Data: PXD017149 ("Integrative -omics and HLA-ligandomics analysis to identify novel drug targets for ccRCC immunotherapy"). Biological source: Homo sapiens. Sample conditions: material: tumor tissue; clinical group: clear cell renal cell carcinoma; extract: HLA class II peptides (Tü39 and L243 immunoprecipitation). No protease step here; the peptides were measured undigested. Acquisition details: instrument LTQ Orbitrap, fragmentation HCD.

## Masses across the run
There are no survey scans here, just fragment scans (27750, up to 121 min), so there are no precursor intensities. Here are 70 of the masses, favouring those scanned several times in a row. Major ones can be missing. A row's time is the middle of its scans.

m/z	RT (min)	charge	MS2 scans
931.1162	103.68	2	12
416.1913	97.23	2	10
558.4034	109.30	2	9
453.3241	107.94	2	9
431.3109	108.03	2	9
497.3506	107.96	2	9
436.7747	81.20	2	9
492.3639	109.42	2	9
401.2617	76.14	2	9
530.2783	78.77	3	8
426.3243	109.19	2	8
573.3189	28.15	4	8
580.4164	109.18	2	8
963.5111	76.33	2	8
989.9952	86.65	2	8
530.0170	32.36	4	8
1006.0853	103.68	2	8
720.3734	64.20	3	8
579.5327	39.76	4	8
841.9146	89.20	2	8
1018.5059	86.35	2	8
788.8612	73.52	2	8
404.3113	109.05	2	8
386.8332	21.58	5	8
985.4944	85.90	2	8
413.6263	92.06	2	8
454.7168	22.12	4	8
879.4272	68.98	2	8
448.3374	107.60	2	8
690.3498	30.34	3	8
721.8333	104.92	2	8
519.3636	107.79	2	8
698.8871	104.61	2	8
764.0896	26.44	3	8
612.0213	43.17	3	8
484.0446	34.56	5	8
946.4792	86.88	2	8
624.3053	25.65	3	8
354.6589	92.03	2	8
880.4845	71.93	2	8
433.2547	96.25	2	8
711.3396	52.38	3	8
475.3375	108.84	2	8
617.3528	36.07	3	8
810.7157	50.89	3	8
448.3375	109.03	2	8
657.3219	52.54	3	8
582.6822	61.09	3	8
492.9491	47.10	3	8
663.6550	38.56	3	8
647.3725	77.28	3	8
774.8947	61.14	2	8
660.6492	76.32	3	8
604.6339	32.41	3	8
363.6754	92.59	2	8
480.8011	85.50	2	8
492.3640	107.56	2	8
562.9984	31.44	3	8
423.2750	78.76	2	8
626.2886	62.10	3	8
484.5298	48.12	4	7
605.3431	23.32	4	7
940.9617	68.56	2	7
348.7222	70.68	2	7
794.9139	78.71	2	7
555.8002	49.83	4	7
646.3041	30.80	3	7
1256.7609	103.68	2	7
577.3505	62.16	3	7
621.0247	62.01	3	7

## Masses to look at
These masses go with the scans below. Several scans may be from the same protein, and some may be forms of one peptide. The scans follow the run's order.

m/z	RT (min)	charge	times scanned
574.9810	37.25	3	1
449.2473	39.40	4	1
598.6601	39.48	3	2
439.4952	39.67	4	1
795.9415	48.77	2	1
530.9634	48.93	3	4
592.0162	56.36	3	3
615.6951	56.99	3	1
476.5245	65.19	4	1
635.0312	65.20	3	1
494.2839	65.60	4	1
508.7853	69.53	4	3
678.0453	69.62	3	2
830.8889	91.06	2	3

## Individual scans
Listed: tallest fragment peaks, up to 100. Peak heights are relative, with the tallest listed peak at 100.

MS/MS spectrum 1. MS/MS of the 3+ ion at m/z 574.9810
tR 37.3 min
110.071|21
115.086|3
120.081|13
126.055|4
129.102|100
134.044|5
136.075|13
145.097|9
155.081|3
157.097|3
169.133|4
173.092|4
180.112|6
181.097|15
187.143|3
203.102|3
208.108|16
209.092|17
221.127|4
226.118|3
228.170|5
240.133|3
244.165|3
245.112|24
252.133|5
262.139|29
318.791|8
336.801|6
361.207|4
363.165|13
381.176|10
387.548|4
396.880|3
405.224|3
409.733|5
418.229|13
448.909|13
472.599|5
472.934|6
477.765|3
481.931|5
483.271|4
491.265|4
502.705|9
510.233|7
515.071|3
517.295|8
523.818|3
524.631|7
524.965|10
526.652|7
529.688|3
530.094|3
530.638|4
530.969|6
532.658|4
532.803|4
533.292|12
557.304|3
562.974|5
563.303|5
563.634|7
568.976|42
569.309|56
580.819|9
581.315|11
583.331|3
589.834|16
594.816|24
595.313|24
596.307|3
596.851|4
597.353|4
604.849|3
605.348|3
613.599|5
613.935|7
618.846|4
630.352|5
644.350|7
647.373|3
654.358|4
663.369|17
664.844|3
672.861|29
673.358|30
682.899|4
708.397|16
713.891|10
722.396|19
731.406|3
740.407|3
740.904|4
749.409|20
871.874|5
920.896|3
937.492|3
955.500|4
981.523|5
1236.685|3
Candidates, best first: {"QPATFLARSPHVGVKD": "99%"}
Explained peaks:
ion	m/z
imm H	110.071
imm F	120.081
int(VG-CO)	129.102
y1	134.044
int(AT-CO)	145.097
int(AT-H2O)	155.081
int(VG)	157.097
int(AT)	173.092
b2-H2O	208.108
b2-NH3	209.092
b2	226.118
int(VK)	228.170
y2-NH3	245.112
y2	262.139
y3	361.207
b4-NH3	381.176
y4	418.229
b9-H2O^2	477.765
y5	517.295
y10^2	533.292
precursor-H2O^3	568.976
precursor-NH3^3	569.309
y11-NH3^2	581.315
y11^2	589.834
b11-H2O^2	594.816
b11-NH3^2	595.313
b12-H2O^2	644.350
y6	654.358
y12^2	663.369
b13-H2O^2	672.861
b13-NH3^2	673.358
y13^2	713.891
b14-H2O^2	722.396
b14^2	731.406
y14-H2O^2	740.407
y14-NH3^2	740.904
y14^2	749.409
b9-NH3	955.500

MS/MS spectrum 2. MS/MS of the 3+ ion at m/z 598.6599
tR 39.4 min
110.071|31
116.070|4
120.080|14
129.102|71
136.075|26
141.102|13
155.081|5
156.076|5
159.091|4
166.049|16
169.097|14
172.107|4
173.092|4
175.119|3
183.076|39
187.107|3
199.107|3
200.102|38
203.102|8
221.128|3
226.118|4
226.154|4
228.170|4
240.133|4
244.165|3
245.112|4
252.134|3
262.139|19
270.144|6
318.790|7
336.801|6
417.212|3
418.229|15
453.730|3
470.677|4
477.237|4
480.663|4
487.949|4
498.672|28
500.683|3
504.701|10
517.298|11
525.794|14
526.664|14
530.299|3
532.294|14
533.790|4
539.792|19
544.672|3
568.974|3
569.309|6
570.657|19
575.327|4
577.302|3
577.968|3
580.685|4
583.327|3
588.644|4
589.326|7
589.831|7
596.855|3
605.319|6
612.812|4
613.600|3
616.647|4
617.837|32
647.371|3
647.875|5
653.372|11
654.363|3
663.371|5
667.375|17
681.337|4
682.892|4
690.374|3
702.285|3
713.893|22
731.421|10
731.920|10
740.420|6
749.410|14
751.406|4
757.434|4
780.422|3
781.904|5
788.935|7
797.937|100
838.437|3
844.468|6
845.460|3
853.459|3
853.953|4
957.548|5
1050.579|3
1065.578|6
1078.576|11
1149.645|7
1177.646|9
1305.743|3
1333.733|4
Against scan 1, this peptide measures about 71.04 Da heavier. Recurring here: that scan's y2, y4, y5, y11^2, y12^2, y13^2 and y14^2.
Candidates, best first: {"AQPATFLARSPHVGVKD": "99%"}
Explained peaks:
ion	m/z
imm H	110.071
imm F	120.080
a2	172.107
b2-NH3	183.076
b2	200.102
y2-NH3	245.112
int(PAT-H2O)	252.134
y2	262.139
int(PAT)	270.144
int(PATF)	417.212
y4	418.229
y5	517.298
int(PATFL)	530.299
y15^3	532.294
y11^2	589.831
y12^2	663.371
y13^2	713.893
y14^2	749.410
y7	751.406
y15-H2O^2	788.935
y15^2	797.937
y8	838.437
y16-NH3^2	853.459
y16-NH3^2 iso1	853.953
y10	1065.578

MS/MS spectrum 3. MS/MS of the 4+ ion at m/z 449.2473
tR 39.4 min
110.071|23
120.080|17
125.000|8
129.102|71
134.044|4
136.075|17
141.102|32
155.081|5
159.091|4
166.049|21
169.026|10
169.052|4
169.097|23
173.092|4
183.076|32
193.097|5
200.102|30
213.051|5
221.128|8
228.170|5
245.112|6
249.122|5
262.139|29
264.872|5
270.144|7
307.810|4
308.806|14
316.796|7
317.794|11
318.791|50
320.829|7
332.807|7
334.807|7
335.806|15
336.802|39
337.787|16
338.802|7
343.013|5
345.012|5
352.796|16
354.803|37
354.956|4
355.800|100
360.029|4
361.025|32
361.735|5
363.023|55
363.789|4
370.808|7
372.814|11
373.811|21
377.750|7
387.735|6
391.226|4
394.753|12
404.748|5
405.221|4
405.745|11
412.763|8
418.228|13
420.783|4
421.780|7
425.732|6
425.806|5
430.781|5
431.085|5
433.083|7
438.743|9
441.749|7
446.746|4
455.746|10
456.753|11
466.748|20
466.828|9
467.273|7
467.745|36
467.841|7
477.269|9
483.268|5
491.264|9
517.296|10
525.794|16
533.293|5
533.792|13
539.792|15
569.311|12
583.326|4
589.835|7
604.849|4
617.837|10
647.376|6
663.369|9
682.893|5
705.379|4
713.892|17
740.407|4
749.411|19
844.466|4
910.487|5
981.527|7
Same neutral mass as scan 2, at another charge and at about the same time. Shared peaks include scan 2's b2, y2, y4, y5, y11^2, y12^2, y13^2 and y14^2.
Candidates, best first: {"AQPATFLARSPHVGVKD": "99%"}
Explained peaks:
ion	m/z
imm H	110.071
imm F	120.080
y1	134.044
b2-NH3	183.076
b2	200.102
y2-NH3	245.112
y2	262.139
y4	418.228
y5	517.296
y10^2	533.293
y11^2	589.835
y12^2	663.369
y13-NH3^2	705.379
y13^2	713.892
y14-H2O^2	740.407
y14^2	749.411

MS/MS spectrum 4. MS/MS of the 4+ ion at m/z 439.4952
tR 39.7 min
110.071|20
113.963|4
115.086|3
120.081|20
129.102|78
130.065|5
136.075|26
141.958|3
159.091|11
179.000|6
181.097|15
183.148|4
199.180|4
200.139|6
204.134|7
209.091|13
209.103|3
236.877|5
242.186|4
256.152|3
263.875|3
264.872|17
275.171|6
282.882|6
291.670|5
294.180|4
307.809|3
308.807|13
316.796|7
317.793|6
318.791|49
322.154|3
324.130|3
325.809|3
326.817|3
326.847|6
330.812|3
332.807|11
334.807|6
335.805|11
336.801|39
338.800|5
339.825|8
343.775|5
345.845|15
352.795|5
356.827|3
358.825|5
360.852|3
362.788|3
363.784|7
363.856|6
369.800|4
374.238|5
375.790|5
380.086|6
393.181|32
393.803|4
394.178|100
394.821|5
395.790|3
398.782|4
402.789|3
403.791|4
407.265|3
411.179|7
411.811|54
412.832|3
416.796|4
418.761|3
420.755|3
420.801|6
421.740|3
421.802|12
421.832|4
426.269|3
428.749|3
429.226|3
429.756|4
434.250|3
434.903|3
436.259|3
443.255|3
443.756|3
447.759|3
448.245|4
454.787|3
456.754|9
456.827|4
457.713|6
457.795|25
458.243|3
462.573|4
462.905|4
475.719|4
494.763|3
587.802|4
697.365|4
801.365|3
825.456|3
Candidates, best first: {"EPILKWYKDAHVAKG": "90%"}
Explained peaks:
ion	m/z
imm H	110.071
imm Y	136.075
imm W	159.091
y2	204.134
b2-H2O	209.091
y5^2	256.152
y3	275.171
y6^2	291.670
y4	374.238
y11^3	434.903
b7-H2O^2	456.754
y9^2	494.763
y10^2	587.802
y7	697.365
y8	825.456

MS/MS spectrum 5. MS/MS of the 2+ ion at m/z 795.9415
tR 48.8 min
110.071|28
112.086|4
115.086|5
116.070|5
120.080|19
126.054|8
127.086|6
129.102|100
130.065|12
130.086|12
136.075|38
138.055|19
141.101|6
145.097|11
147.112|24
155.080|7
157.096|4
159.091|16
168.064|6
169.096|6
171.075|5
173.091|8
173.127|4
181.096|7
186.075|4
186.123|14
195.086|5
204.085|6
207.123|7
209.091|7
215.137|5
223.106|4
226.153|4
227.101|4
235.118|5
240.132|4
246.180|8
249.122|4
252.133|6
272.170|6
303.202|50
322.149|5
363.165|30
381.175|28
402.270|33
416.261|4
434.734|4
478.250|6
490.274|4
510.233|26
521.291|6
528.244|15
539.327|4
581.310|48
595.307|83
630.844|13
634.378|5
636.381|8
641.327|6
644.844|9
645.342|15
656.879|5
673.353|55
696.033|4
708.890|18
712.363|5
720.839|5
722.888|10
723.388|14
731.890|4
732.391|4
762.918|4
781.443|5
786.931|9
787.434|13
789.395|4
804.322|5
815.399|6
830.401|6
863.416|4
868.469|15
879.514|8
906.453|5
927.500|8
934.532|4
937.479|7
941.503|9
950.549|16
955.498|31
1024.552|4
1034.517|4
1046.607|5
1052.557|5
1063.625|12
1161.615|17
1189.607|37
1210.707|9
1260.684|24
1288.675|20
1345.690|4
Candidates, best first: {"(-17.03)-QPATFLARSPHVGVK": "99%"}
Explained peaks:
ion	m/z
imm H	110.071
imm R-NH3	112.086
imm F	120.080
y1-H2O	129.102
y1-NH3	130.086
int(PA-CO)	141.101
int(AT-CO)	145.097
y1	147.112
int(AT-H2O)	155.080
int(VG)	157.096
int(PA)	169.096
int(AT)	173.091
a2	181.096
int(PH-CO)	207.123
b2	209.091
int(PH)	235.118
y2	246.180
int(TF)	249.122
a3	252.133
y3	303.202
int(SPH)	322.149
b4-H2O	363.165
b4	381.175
y4	402.270
b8^2	434.734
b9^2	478.250
int(PHVGV)	490.274
b5-H2O	510.233
b5	528.244
y5	539.327
b11^2	595.307
y6	636.381
b6	641.327
b12^2	644.844
b13^2	673.353
b7	712.363
b14^2	722.888
b14^2 iso1	723.388
precursor-H2O^2	786.931
precursor-NH3^2	787.434
b8	868.469
y8	879.514
a9	927.500
b9-H2O	937.479
y9	950.549
b9	955.498
a10	1024.552
y10-NH3	1046.607
b10	1052.557
y10	1063.625
a11	1161.615
b11	1189.607
y11	1210.707
a12	1260.684
b12	1288.675
b13	1345.690

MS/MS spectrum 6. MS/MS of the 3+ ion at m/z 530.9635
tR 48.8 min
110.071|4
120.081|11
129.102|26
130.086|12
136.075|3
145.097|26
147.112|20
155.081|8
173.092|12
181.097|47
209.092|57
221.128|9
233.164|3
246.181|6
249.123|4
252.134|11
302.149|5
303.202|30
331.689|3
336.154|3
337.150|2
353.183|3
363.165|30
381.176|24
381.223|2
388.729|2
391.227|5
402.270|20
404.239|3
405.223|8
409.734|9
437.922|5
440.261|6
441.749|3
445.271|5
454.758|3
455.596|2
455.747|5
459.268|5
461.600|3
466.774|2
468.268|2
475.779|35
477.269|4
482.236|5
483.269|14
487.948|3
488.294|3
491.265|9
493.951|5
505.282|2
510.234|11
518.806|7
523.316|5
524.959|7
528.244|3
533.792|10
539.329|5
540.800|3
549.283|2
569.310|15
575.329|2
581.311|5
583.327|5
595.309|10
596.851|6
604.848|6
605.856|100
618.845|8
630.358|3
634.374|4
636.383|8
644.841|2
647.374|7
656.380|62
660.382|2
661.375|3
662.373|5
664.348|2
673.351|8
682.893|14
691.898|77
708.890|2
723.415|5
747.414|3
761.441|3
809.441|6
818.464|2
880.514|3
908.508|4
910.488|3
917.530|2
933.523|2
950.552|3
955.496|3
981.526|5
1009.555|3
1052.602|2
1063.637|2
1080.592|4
Same neutral mass as scan 5, at another charge and at about the same time. Shared peaks include that scan's y1, y2, y3, y4, y5, y6, y9 and y10.
Candidates, best first: {"(-17.03)-QPATFLARSPHVGVK": "99%"}
Explained peaks:
ion	m/z
imm H	110.071
imm F	120.081
y1-H2O	129.102
y1-NH3	130.086
int(AT-CO)	145.097
y1	147.112
int(AT-H2O)	155.081
int(AT)	173.092
a2	181.097
b2	209.092
int(TF-CO)	221.128
y2	246.181
int(TF)	249.123
a3	252.134
y3	303.202
a4	353.183
b4-H2O	363.165
b4	381.176
y4	402.270
y12^3	437.922
y8^2	440.261
y13^3	461.600
y9-H2O^2	466.774
y9^2	475.779
int(FLAR)	488.294
y14^3	493.951
b5-H2O	510.234
y10-H2O^2	523.316
precursor-H2O^3	524.959
b5	528.244
y5	539.329
b11^2	595.309
y11-H2O^2	596.851
y11^2	605.856
y6	636.383
b12^2	644.841
y12-H2O^2	647.374
y12^2	656.380
b13-H2O^2	664.348
b13^2	673.351
y13-H2O^2	682.893
y13^2	691.898
y7	723.415
y9-NH3	933.523
y9	950.552
b9	955.496
y10	1063.637

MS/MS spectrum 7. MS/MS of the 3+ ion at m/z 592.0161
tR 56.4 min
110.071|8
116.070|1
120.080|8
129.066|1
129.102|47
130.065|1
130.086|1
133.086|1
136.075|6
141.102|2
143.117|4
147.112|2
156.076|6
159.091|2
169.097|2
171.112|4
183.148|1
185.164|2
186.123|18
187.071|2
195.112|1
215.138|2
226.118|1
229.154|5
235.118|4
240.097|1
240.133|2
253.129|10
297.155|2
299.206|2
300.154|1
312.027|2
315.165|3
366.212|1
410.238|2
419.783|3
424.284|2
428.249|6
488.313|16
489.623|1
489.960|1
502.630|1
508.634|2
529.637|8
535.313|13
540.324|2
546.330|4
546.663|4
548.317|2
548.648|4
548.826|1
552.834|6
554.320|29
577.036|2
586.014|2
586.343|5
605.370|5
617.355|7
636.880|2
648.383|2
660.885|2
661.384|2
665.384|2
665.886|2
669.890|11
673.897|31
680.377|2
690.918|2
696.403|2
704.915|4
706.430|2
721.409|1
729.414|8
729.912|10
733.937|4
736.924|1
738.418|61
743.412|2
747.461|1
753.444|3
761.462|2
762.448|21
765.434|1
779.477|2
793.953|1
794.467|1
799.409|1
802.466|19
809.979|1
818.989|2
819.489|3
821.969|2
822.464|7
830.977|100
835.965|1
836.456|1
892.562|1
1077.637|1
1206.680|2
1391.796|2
Candidates, best first: {"IGKELEELRARLLPH": "99%"}
Explained peaks:
ion	m/z
imm H	110.071
b3-H2O^2	141.102
a2	143.117
y1	156.076
b2	171.112
int(GK)	186.123
y2-H2O	235.118
y2	253.129
int(GKE-H2O)	297.155
b3	299.206
int(GKE)	315.165
y3	366.212
b4-H2O	410.238
b4	428.249
y8^2	488.313
y13^3	535.313
y9^2	552.834
y14^3	554.320
precursor-H2O^3	586.014
precursor-NH3^3	586.343
y10^2	617.355
y11-NH3^2	665.384
y11-NH3^2 iso1	665.886
y11^2	673.897
b12-NH3^2	696.403
b12^2	704.915
y6	706.430
y12-H2O^2	729.414
y12-H2O^2 iso1	729.912
y12^2	738.418
b13^2	761.462
y13-NH3^2	793.953
y13^2	802.466
b14^2	809.979
y14-H2O^2	821.969
y14-NH3^2	822.464
y14^2	830.977
b12-NH3	1391.796

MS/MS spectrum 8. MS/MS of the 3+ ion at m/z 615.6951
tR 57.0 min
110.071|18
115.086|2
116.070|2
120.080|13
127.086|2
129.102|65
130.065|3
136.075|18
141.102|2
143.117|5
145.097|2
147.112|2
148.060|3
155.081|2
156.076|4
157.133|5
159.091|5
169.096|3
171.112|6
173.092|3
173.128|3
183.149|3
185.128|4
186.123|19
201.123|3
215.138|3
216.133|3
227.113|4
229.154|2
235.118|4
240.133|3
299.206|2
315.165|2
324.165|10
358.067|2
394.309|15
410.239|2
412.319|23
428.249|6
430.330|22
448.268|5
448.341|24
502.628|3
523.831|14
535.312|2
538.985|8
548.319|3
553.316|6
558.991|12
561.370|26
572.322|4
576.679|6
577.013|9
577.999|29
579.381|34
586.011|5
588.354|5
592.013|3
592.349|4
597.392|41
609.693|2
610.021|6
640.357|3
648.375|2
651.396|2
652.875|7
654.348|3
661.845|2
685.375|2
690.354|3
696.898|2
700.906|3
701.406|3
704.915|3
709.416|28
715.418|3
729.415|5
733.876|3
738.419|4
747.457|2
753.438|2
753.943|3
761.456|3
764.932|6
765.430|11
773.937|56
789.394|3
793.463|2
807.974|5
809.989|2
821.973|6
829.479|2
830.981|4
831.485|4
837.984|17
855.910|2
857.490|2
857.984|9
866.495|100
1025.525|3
Compared with scan 7, the neutral mass is about 71.04 Da heavier. The peaks in common include scan 7's b2, b3, b4, b12^2, b13^2 and b14^2. Moved by the same mass, divided by the ion's charge: that scan's y1 to 227.113 (y2 here), y2 to 324.165 (y3 here), y8^2 to 523.831 (y9^2 here), y9^2 to 588.354 (y10^2 here), y10^2 to 652.875 (y11^2 here).
Candidates, best first: {"IGKELEELRARLLPHA": "99%"}
Explained peaks:
ion	m/z
imm H	110.071
b3-H2O^2	141.102
a2	143.117
b2	171.112
y2	227.113
b3	299.206
int(GKE)	315.165
y3	324.165
b4-H2O	410.239
b4	428.249
y9^2	523.831
y14^3	558.991
y15^3	577.999
y10^2	588.354
precursor-H2O^3	609.693
precursor-NH3^3	610.021
b11^2	648.375
y11^2	652.875
y12-NH3^2	700.906
y12-NH3^2 iso1	701.406
b12^2	704.915
y12^2	709.416
b13^2	761.456
y13-H2O^2	764.932
y13-NH3^2	765.430
y13^2	773.937
b14^2	809.989
y14-NH3^2	829.479
y14^2	837.984
y15-H2O^2	857.490
y15-NH3^2	857.984
y15^2	866.495

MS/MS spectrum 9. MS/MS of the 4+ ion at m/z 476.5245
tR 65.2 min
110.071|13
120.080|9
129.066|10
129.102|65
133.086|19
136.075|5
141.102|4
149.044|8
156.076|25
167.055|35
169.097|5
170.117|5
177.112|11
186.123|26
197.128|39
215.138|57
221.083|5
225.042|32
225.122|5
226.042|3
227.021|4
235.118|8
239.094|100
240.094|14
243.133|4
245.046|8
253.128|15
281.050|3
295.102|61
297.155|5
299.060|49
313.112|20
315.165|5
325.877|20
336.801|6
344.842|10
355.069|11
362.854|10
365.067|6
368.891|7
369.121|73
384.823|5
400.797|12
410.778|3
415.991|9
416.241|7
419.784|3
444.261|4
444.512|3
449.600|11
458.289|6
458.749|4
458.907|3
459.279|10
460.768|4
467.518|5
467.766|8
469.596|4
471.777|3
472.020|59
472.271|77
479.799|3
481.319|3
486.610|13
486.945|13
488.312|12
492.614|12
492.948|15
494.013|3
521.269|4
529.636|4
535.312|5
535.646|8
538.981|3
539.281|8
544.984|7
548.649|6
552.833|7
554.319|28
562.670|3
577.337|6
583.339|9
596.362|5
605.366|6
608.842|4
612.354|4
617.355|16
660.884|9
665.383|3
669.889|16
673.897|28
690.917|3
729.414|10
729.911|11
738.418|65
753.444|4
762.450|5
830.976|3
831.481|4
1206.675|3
Relative to scan 7, the neutral mass is about 129.04 Da heavier. The peaks in common include scan 7's y8^2, y9^2, y10^2, y11^2, y12^2, y13^3, y14^2 and y14^3.
Candidates, best first: {"EIGKELEELRARLLPH": "99%"}
Explained peaks:
ion	m/z
imm H	110.071
y1	156.076
a2	215.138
b2-H2O	225.122
y2-H2O	235.118
b2	243.133
y2	253.128
int(GKE-H2O)	297.155
int(GKE)	315.165
y8^3	325.877
y9^3	368.891
y14^4	415.991
y14^4 iso1	416.241
y15^4	444.261
y15^4 iso1	444.512
y11^3	449.600
precursor-H2O^4	472.020
precursor-NH3^4	472.271
y8-NH3^2	479.799
y8^2	488.312
y12^3	492.614
y12^3 iso1	492.948
y13^3	535.312
y13^3 iso1	535.646
b5-H2O	539.281
y9^2	552.833
y14^3	554.319
b15^3	583.339
y10-NH3^2	608.842
y10^2	617.355
y11-NH3^2	665.383
y11^2	673.897
y12-H2O^2	729.414
y12-NH3^2	729.911
y12^2	738.418
y14^2	830.976
y14^2 iso1	831.481

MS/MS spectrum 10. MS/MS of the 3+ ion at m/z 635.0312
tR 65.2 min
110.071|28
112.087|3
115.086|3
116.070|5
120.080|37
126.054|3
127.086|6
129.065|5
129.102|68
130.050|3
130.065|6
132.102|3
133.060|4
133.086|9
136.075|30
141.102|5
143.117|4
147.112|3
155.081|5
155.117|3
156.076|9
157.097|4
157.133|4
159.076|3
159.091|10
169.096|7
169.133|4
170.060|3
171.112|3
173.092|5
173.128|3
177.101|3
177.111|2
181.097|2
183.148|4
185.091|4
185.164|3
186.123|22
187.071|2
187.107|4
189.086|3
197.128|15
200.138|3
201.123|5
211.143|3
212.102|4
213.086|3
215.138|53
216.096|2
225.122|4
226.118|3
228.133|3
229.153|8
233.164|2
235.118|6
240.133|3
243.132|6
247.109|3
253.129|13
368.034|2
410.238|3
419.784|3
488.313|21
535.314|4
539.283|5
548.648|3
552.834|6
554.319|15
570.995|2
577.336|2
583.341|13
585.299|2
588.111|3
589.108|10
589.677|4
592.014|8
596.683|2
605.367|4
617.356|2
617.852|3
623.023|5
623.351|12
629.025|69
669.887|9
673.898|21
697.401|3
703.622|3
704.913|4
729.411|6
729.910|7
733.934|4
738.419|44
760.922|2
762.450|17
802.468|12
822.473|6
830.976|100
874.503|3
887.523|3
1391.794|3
Same neutral mass as scan 9, in a different charge state and at about the same time. The peaks in common include scan 9's y8^2, y9^2, y10^2, y11^2, y12^2, y13^3, y14^2 and y14^3.
Candidates, best first: {"EIGKELEELRARLLPH": "99%"}
Explained peaks:
ion	m/z
imm H	110.071
imm R-NH3	112.087
int(IG-CO)	143.117
y1	156.076
int(IG)	171.112
int(LP-CO)	183.148
int(GK)	186.123
int(LP)	211.143
a2	215.138
b2-H2O	225.122
y2-H2O	235.118
b2	243.132
y2	253.129
b4-H2O	410.238
y8^2	488.313
y13^3	535.314
b5-H2O	539.283
y9^2	552.834
y14^3	554.319
y15^3	592.014
y10^2	617.356
y10^2 iso1	617.852
precursor-H2O^3	629.025
y11^2	673.898
y12-H2O^2	729.411
y12-NH3^2	729.910
y12^2	738.419
b13-NH3^2	760.922
y13^2	802.468
y14^2	830.976
b15^2	874.503
y15^2	887.523

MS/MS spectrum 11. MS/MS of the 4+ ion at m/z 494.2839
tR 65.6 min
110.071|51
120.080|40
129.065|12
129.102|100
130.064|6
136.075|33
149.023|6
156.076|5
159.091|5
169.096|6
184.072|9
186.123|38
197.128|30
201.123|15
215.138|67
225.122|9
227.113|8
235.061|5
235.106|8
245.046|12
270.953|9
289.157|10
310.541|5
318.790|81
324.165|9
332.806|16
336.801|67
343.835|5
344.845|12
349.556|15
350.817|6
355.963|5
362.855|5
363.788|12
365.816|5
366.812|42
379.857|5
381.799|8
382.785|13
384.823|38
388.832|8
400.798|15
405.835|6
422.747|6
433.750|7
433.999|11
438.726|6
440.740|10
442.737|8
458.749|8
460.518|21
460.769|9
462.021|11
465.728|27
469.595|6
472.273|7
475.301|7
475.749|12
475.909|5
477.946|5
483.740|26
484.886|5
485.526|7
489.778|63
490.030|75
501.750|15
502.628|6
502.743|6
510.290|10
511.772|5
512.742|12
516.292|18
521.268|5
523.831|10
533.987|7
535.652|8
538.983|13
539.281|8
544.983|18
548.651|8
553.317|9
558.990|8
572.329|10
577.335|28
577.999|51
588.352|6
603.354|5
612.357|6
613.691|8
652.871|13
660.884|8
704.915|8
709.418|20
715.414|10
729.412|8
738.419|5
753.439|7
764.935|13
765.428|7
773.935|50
Relative to scan 10, the neutral mass is about 71.03 Da heavier. Shifted by that mass, divided by the ion's charge: scan 10's y1 to 227.113 (y2 here), y2 to 324.165 (y3 here), y8^2 to 523.831 (y9^2 here), y9^2 to 588.352 (y10^2 here), y10^2 to 652.871 (y11^2 here).
Candidates, best first: {"EIGKELEELRARLLPHA": "99%"}
Explained peaks:
ion	m/z
imm H	110.071
a2	215.138
b2-H2O	225.122
y2	227.113
y3	324.165
y9^3	349.556
y15^4	433.750
y15^4 iso1	433.999
y16^4	462.021
precursor-H2O^4	489.778
precursor-NH3^4	490.030
y13^3	516.292
b9^2	521.268
y9^2	523.831
b5-H2O	539.281
y14^3	558.990
y15^3	577.999
y10^2	588.352
y11^2	652.871
y12^2	709.418
y13-H2O^2	764.935
y13-NH3^2	765.428
y13^2	773.935

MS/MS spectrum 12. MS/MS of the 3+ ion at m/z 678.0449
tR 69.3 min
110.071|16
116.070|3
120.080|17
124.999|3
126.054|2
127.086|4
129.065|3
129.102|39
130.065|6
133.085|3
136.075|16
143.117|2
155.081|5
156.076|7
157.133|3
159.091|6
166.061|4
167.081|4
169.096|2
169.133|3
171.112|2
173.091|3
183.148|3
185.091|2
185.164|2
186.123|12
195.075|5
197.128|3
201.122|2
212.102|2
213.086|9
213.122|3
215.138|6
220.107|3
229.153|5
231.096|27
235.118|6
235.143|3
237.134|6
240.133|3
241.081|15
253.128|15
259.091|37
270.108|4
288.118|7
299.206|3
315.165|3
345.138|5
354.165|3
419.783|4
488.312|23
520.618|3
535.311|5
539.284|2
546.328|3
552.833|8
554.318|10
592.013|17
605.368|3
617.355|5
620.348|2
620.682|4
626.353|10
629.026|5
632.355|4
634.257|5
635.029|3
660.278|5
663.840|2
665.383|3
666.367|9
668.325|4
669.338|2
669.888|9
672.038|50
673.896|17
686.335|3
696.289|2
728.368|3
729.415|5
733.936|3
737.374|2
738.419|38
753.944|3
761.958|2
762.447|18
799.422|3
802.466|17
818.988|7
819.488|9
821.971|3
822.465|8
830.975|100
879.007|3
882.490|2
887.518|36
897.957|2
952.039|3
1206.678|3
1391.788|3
Against scan 10, this peptide measures about 129.04 Da heavier. The peaks in common include scan 10's y10^2, y11^2, y12^2, y13^2, y14^2, y14^3, y15^2 and y15^3.
Candidates, best first: {"EEIGKELEELRARLLPH": "99%"}
Explained peaks:
ion	m/z
imm H	110.071
int(IG-CO)	143.117
y1	156.076
int(IG)	171.112
int(GK)	186.123
a2	231.096
y2-H2O	235.118
b2-H2O	241.081
y2	253.128
b2	259.091
int(IGK)	299.206
int(GKE)	315.165
b3-H2O	354.165
y8^2	488.312
b5-H2O	539.284
y9^2	552.833
y14^3	554.318
y15^3	592.013
y10^2	617.355
y16^3	635.029
b11^2	663.840
y11-NH3^2	665.383
b6-H2O	668.325
precursor-H2O^3	672.038
y11^2	673.896
b6	686.335
y12-H2O^2	729.415
y12^2	738.419
b7	799.422
y13^2	802.466
y14-H2O^2	821.971
y14-NH3^2	822.465
y14^2	830.975
y15-NH3^2	879.007
y15^2	887.518
y16^2	952.039

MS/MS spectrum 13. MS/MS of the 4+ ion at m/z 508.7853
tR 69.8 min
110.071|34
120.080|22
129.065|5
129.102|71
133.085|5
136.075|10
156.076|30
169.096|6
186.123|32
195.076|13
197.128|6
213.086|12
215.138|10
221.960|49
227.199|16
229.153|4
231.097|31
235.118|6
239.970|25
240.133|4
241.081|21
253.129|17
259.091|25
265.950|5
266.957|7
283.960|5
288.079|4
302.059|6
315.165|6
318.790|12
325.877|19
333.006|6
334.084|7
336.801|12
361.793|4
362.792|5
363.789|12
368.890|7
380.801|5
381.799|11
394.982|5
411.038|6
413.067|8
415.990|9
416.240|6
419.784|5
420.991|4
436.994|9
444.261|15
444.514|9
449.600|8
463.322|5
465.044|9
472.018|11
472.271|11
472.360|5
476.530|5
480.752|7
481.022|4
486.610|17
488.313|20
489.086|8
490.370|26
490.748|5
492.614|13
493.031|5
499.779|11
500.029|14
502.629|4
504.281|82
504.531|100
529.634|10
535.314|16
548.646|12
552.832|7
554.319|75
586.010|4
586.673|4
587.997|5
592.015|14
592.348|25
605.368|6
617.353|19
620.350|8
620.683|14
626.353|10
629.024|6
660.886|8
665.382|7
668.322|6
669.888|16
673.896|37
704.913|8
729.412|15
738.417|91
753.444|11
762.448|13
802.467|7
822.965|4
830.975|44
The same neutral mass as scan 12, in a different charge state and at about the same time. The peaks in common include scan 12's y9^2, y10^2, y11^2, y12^2, y13^2, y14^2, y14^3 and y15^3.
Candidates, best first: {"EEIGKELEELRARLLPH": "99%"}
Explained peaks:
ion	m/z
imm H	110.071
y1	156.076
int(GK)	186.123
a2	231.097
y2-H2O	235.118
b2-H2O	241.081
y2	253.129
b2	259.091
int(GKE)	315.165
y8^3	325.877
y9^3	368.890
y14^4	415.990
y14^4 iso1	416.240
y15^4	444.261
y15^4 iso1	444.514
y11^3	449.600
y8^2	488.313
y12^3	492.614
precursor-H2O^4	504.281
precursor-NH3^4	504.531
y13^3	535.314
y9^2	552.832
y14^3	554.319
y15^3	592.015
y15^3 iso1	592.348
y10^2	617.353
b16^3	626.353
y11-NH3^2	665.382
b6-H2O	668.322
y11^2	673.896
y12-H2O^2	729.412
y12^2	738.417
y13^2	802.467
y14^2	830.975

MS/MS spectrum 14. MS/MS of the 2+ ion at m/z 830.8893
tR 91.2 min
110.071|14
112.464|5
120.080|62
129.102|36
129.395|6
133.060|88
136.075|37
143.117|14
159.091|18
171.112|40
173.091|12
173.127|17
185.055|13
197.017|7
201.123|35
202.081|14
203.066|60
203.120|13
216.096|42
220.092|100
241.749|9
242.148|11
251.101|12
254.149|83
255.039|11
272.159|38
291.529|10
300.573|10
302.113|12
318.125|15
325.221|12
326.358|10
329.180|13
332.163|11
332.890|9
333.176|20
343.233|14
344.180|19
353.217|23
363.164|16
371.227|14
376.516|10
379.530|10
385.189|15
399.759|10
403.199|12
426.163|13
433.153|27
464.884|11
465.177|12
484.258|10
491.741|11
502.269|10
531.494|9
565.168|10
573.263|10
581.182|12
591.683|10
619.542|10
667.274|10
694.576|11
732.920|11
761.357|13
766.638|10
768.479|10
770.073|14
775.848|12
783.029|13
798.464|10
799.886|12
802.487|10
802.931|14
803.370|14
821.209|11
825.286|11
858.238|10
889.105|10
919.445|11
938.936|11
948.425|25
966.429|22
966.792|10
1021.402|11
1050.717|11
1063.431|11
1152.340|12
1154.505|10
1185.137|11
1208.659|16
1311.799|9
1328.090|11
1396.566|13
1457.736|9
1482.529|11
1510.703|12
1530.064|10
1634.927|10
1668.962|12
Candidates, best first: {"VATVMWDYFSQLSN": "99%"}
Explained peaks:
ion	m/z
imm F	120.080
y1	133.060
imm Y	136.075
a2	143.117
imm W	159.091
b2	171.112
int(AT)	173.091
int(TV-CO)	173.127
int(TV)	201.123
y2-H2O	202.081
y2-NH3	203.066
int(SQ)	216.096
y2	220.092
int(QL)	242.148
b3-H2O	254.149
b3	272.159
int(WD)	302.113
int(MW)	318.125
int(SQL)	329.180
int(TVM)	332.163
y3	333.176
a4	343.233
b4-H2O	353.217
int(FSQ)	363.164
b4	371.227
int(ATVM)	403.199
int(DYF)	426.163
int(MWD)	433.153
int(WDY)	465.177
b5-H2O	484.258
b5	502.269
b7	803.370
b8-H2O	948.425
b8	966.429
b13-H2O	1510.703

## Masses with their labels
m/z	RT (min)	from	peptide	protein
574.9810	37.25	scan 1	QPATFLARSPHVGVKD	GRN
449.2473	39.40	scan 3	AQPATFLARSPHVGVKD	GRN
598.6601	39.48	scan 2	AQPATFLARSPHVGVKD	GRN
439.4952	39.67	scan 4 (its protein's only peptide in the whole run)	EPILKWYKDAHVAKG	BZW1 (rests on one peptide)
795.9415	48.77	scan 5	(-17.03)-QPATFLARSPHVGVK	GRN
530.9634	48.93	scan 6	(-17.03)-QPATFLARSPHVGVK	GRN
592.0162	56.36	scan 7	IGKELEELRARLLPH	APOA4
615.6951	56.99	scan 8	IGKELEELRARLLPHA	APOA4
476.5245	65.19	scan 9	EIGKELEELRARLLPH	APOA4
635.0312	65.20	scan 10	EIGKELEELRARLLPH	APOA4
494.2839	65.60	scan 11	EIGKELEELRARLLPHA	APOA4
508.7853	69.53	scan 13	EEIGKELEELRARLLPH	APOA4
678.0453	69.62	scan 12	EEIGKELEELRARLLPH	APOA4
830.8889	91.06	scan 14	VATVMWDYFSQLSN	APOA4

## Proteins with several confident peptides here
- Scans 1, 2, 3, 5 and 6: 3 peptides of Progranulin (GRN, P28799). These scans cover residues 502-518 of its 593 residues.
- Scans 7, 8, 9, 10, 11, 12, 13 and 14: 6 peptides of Apolipoprotein A-IV (APOA4, P06727). These scans cover residues 27-40 and 100-117 of its 396 residues.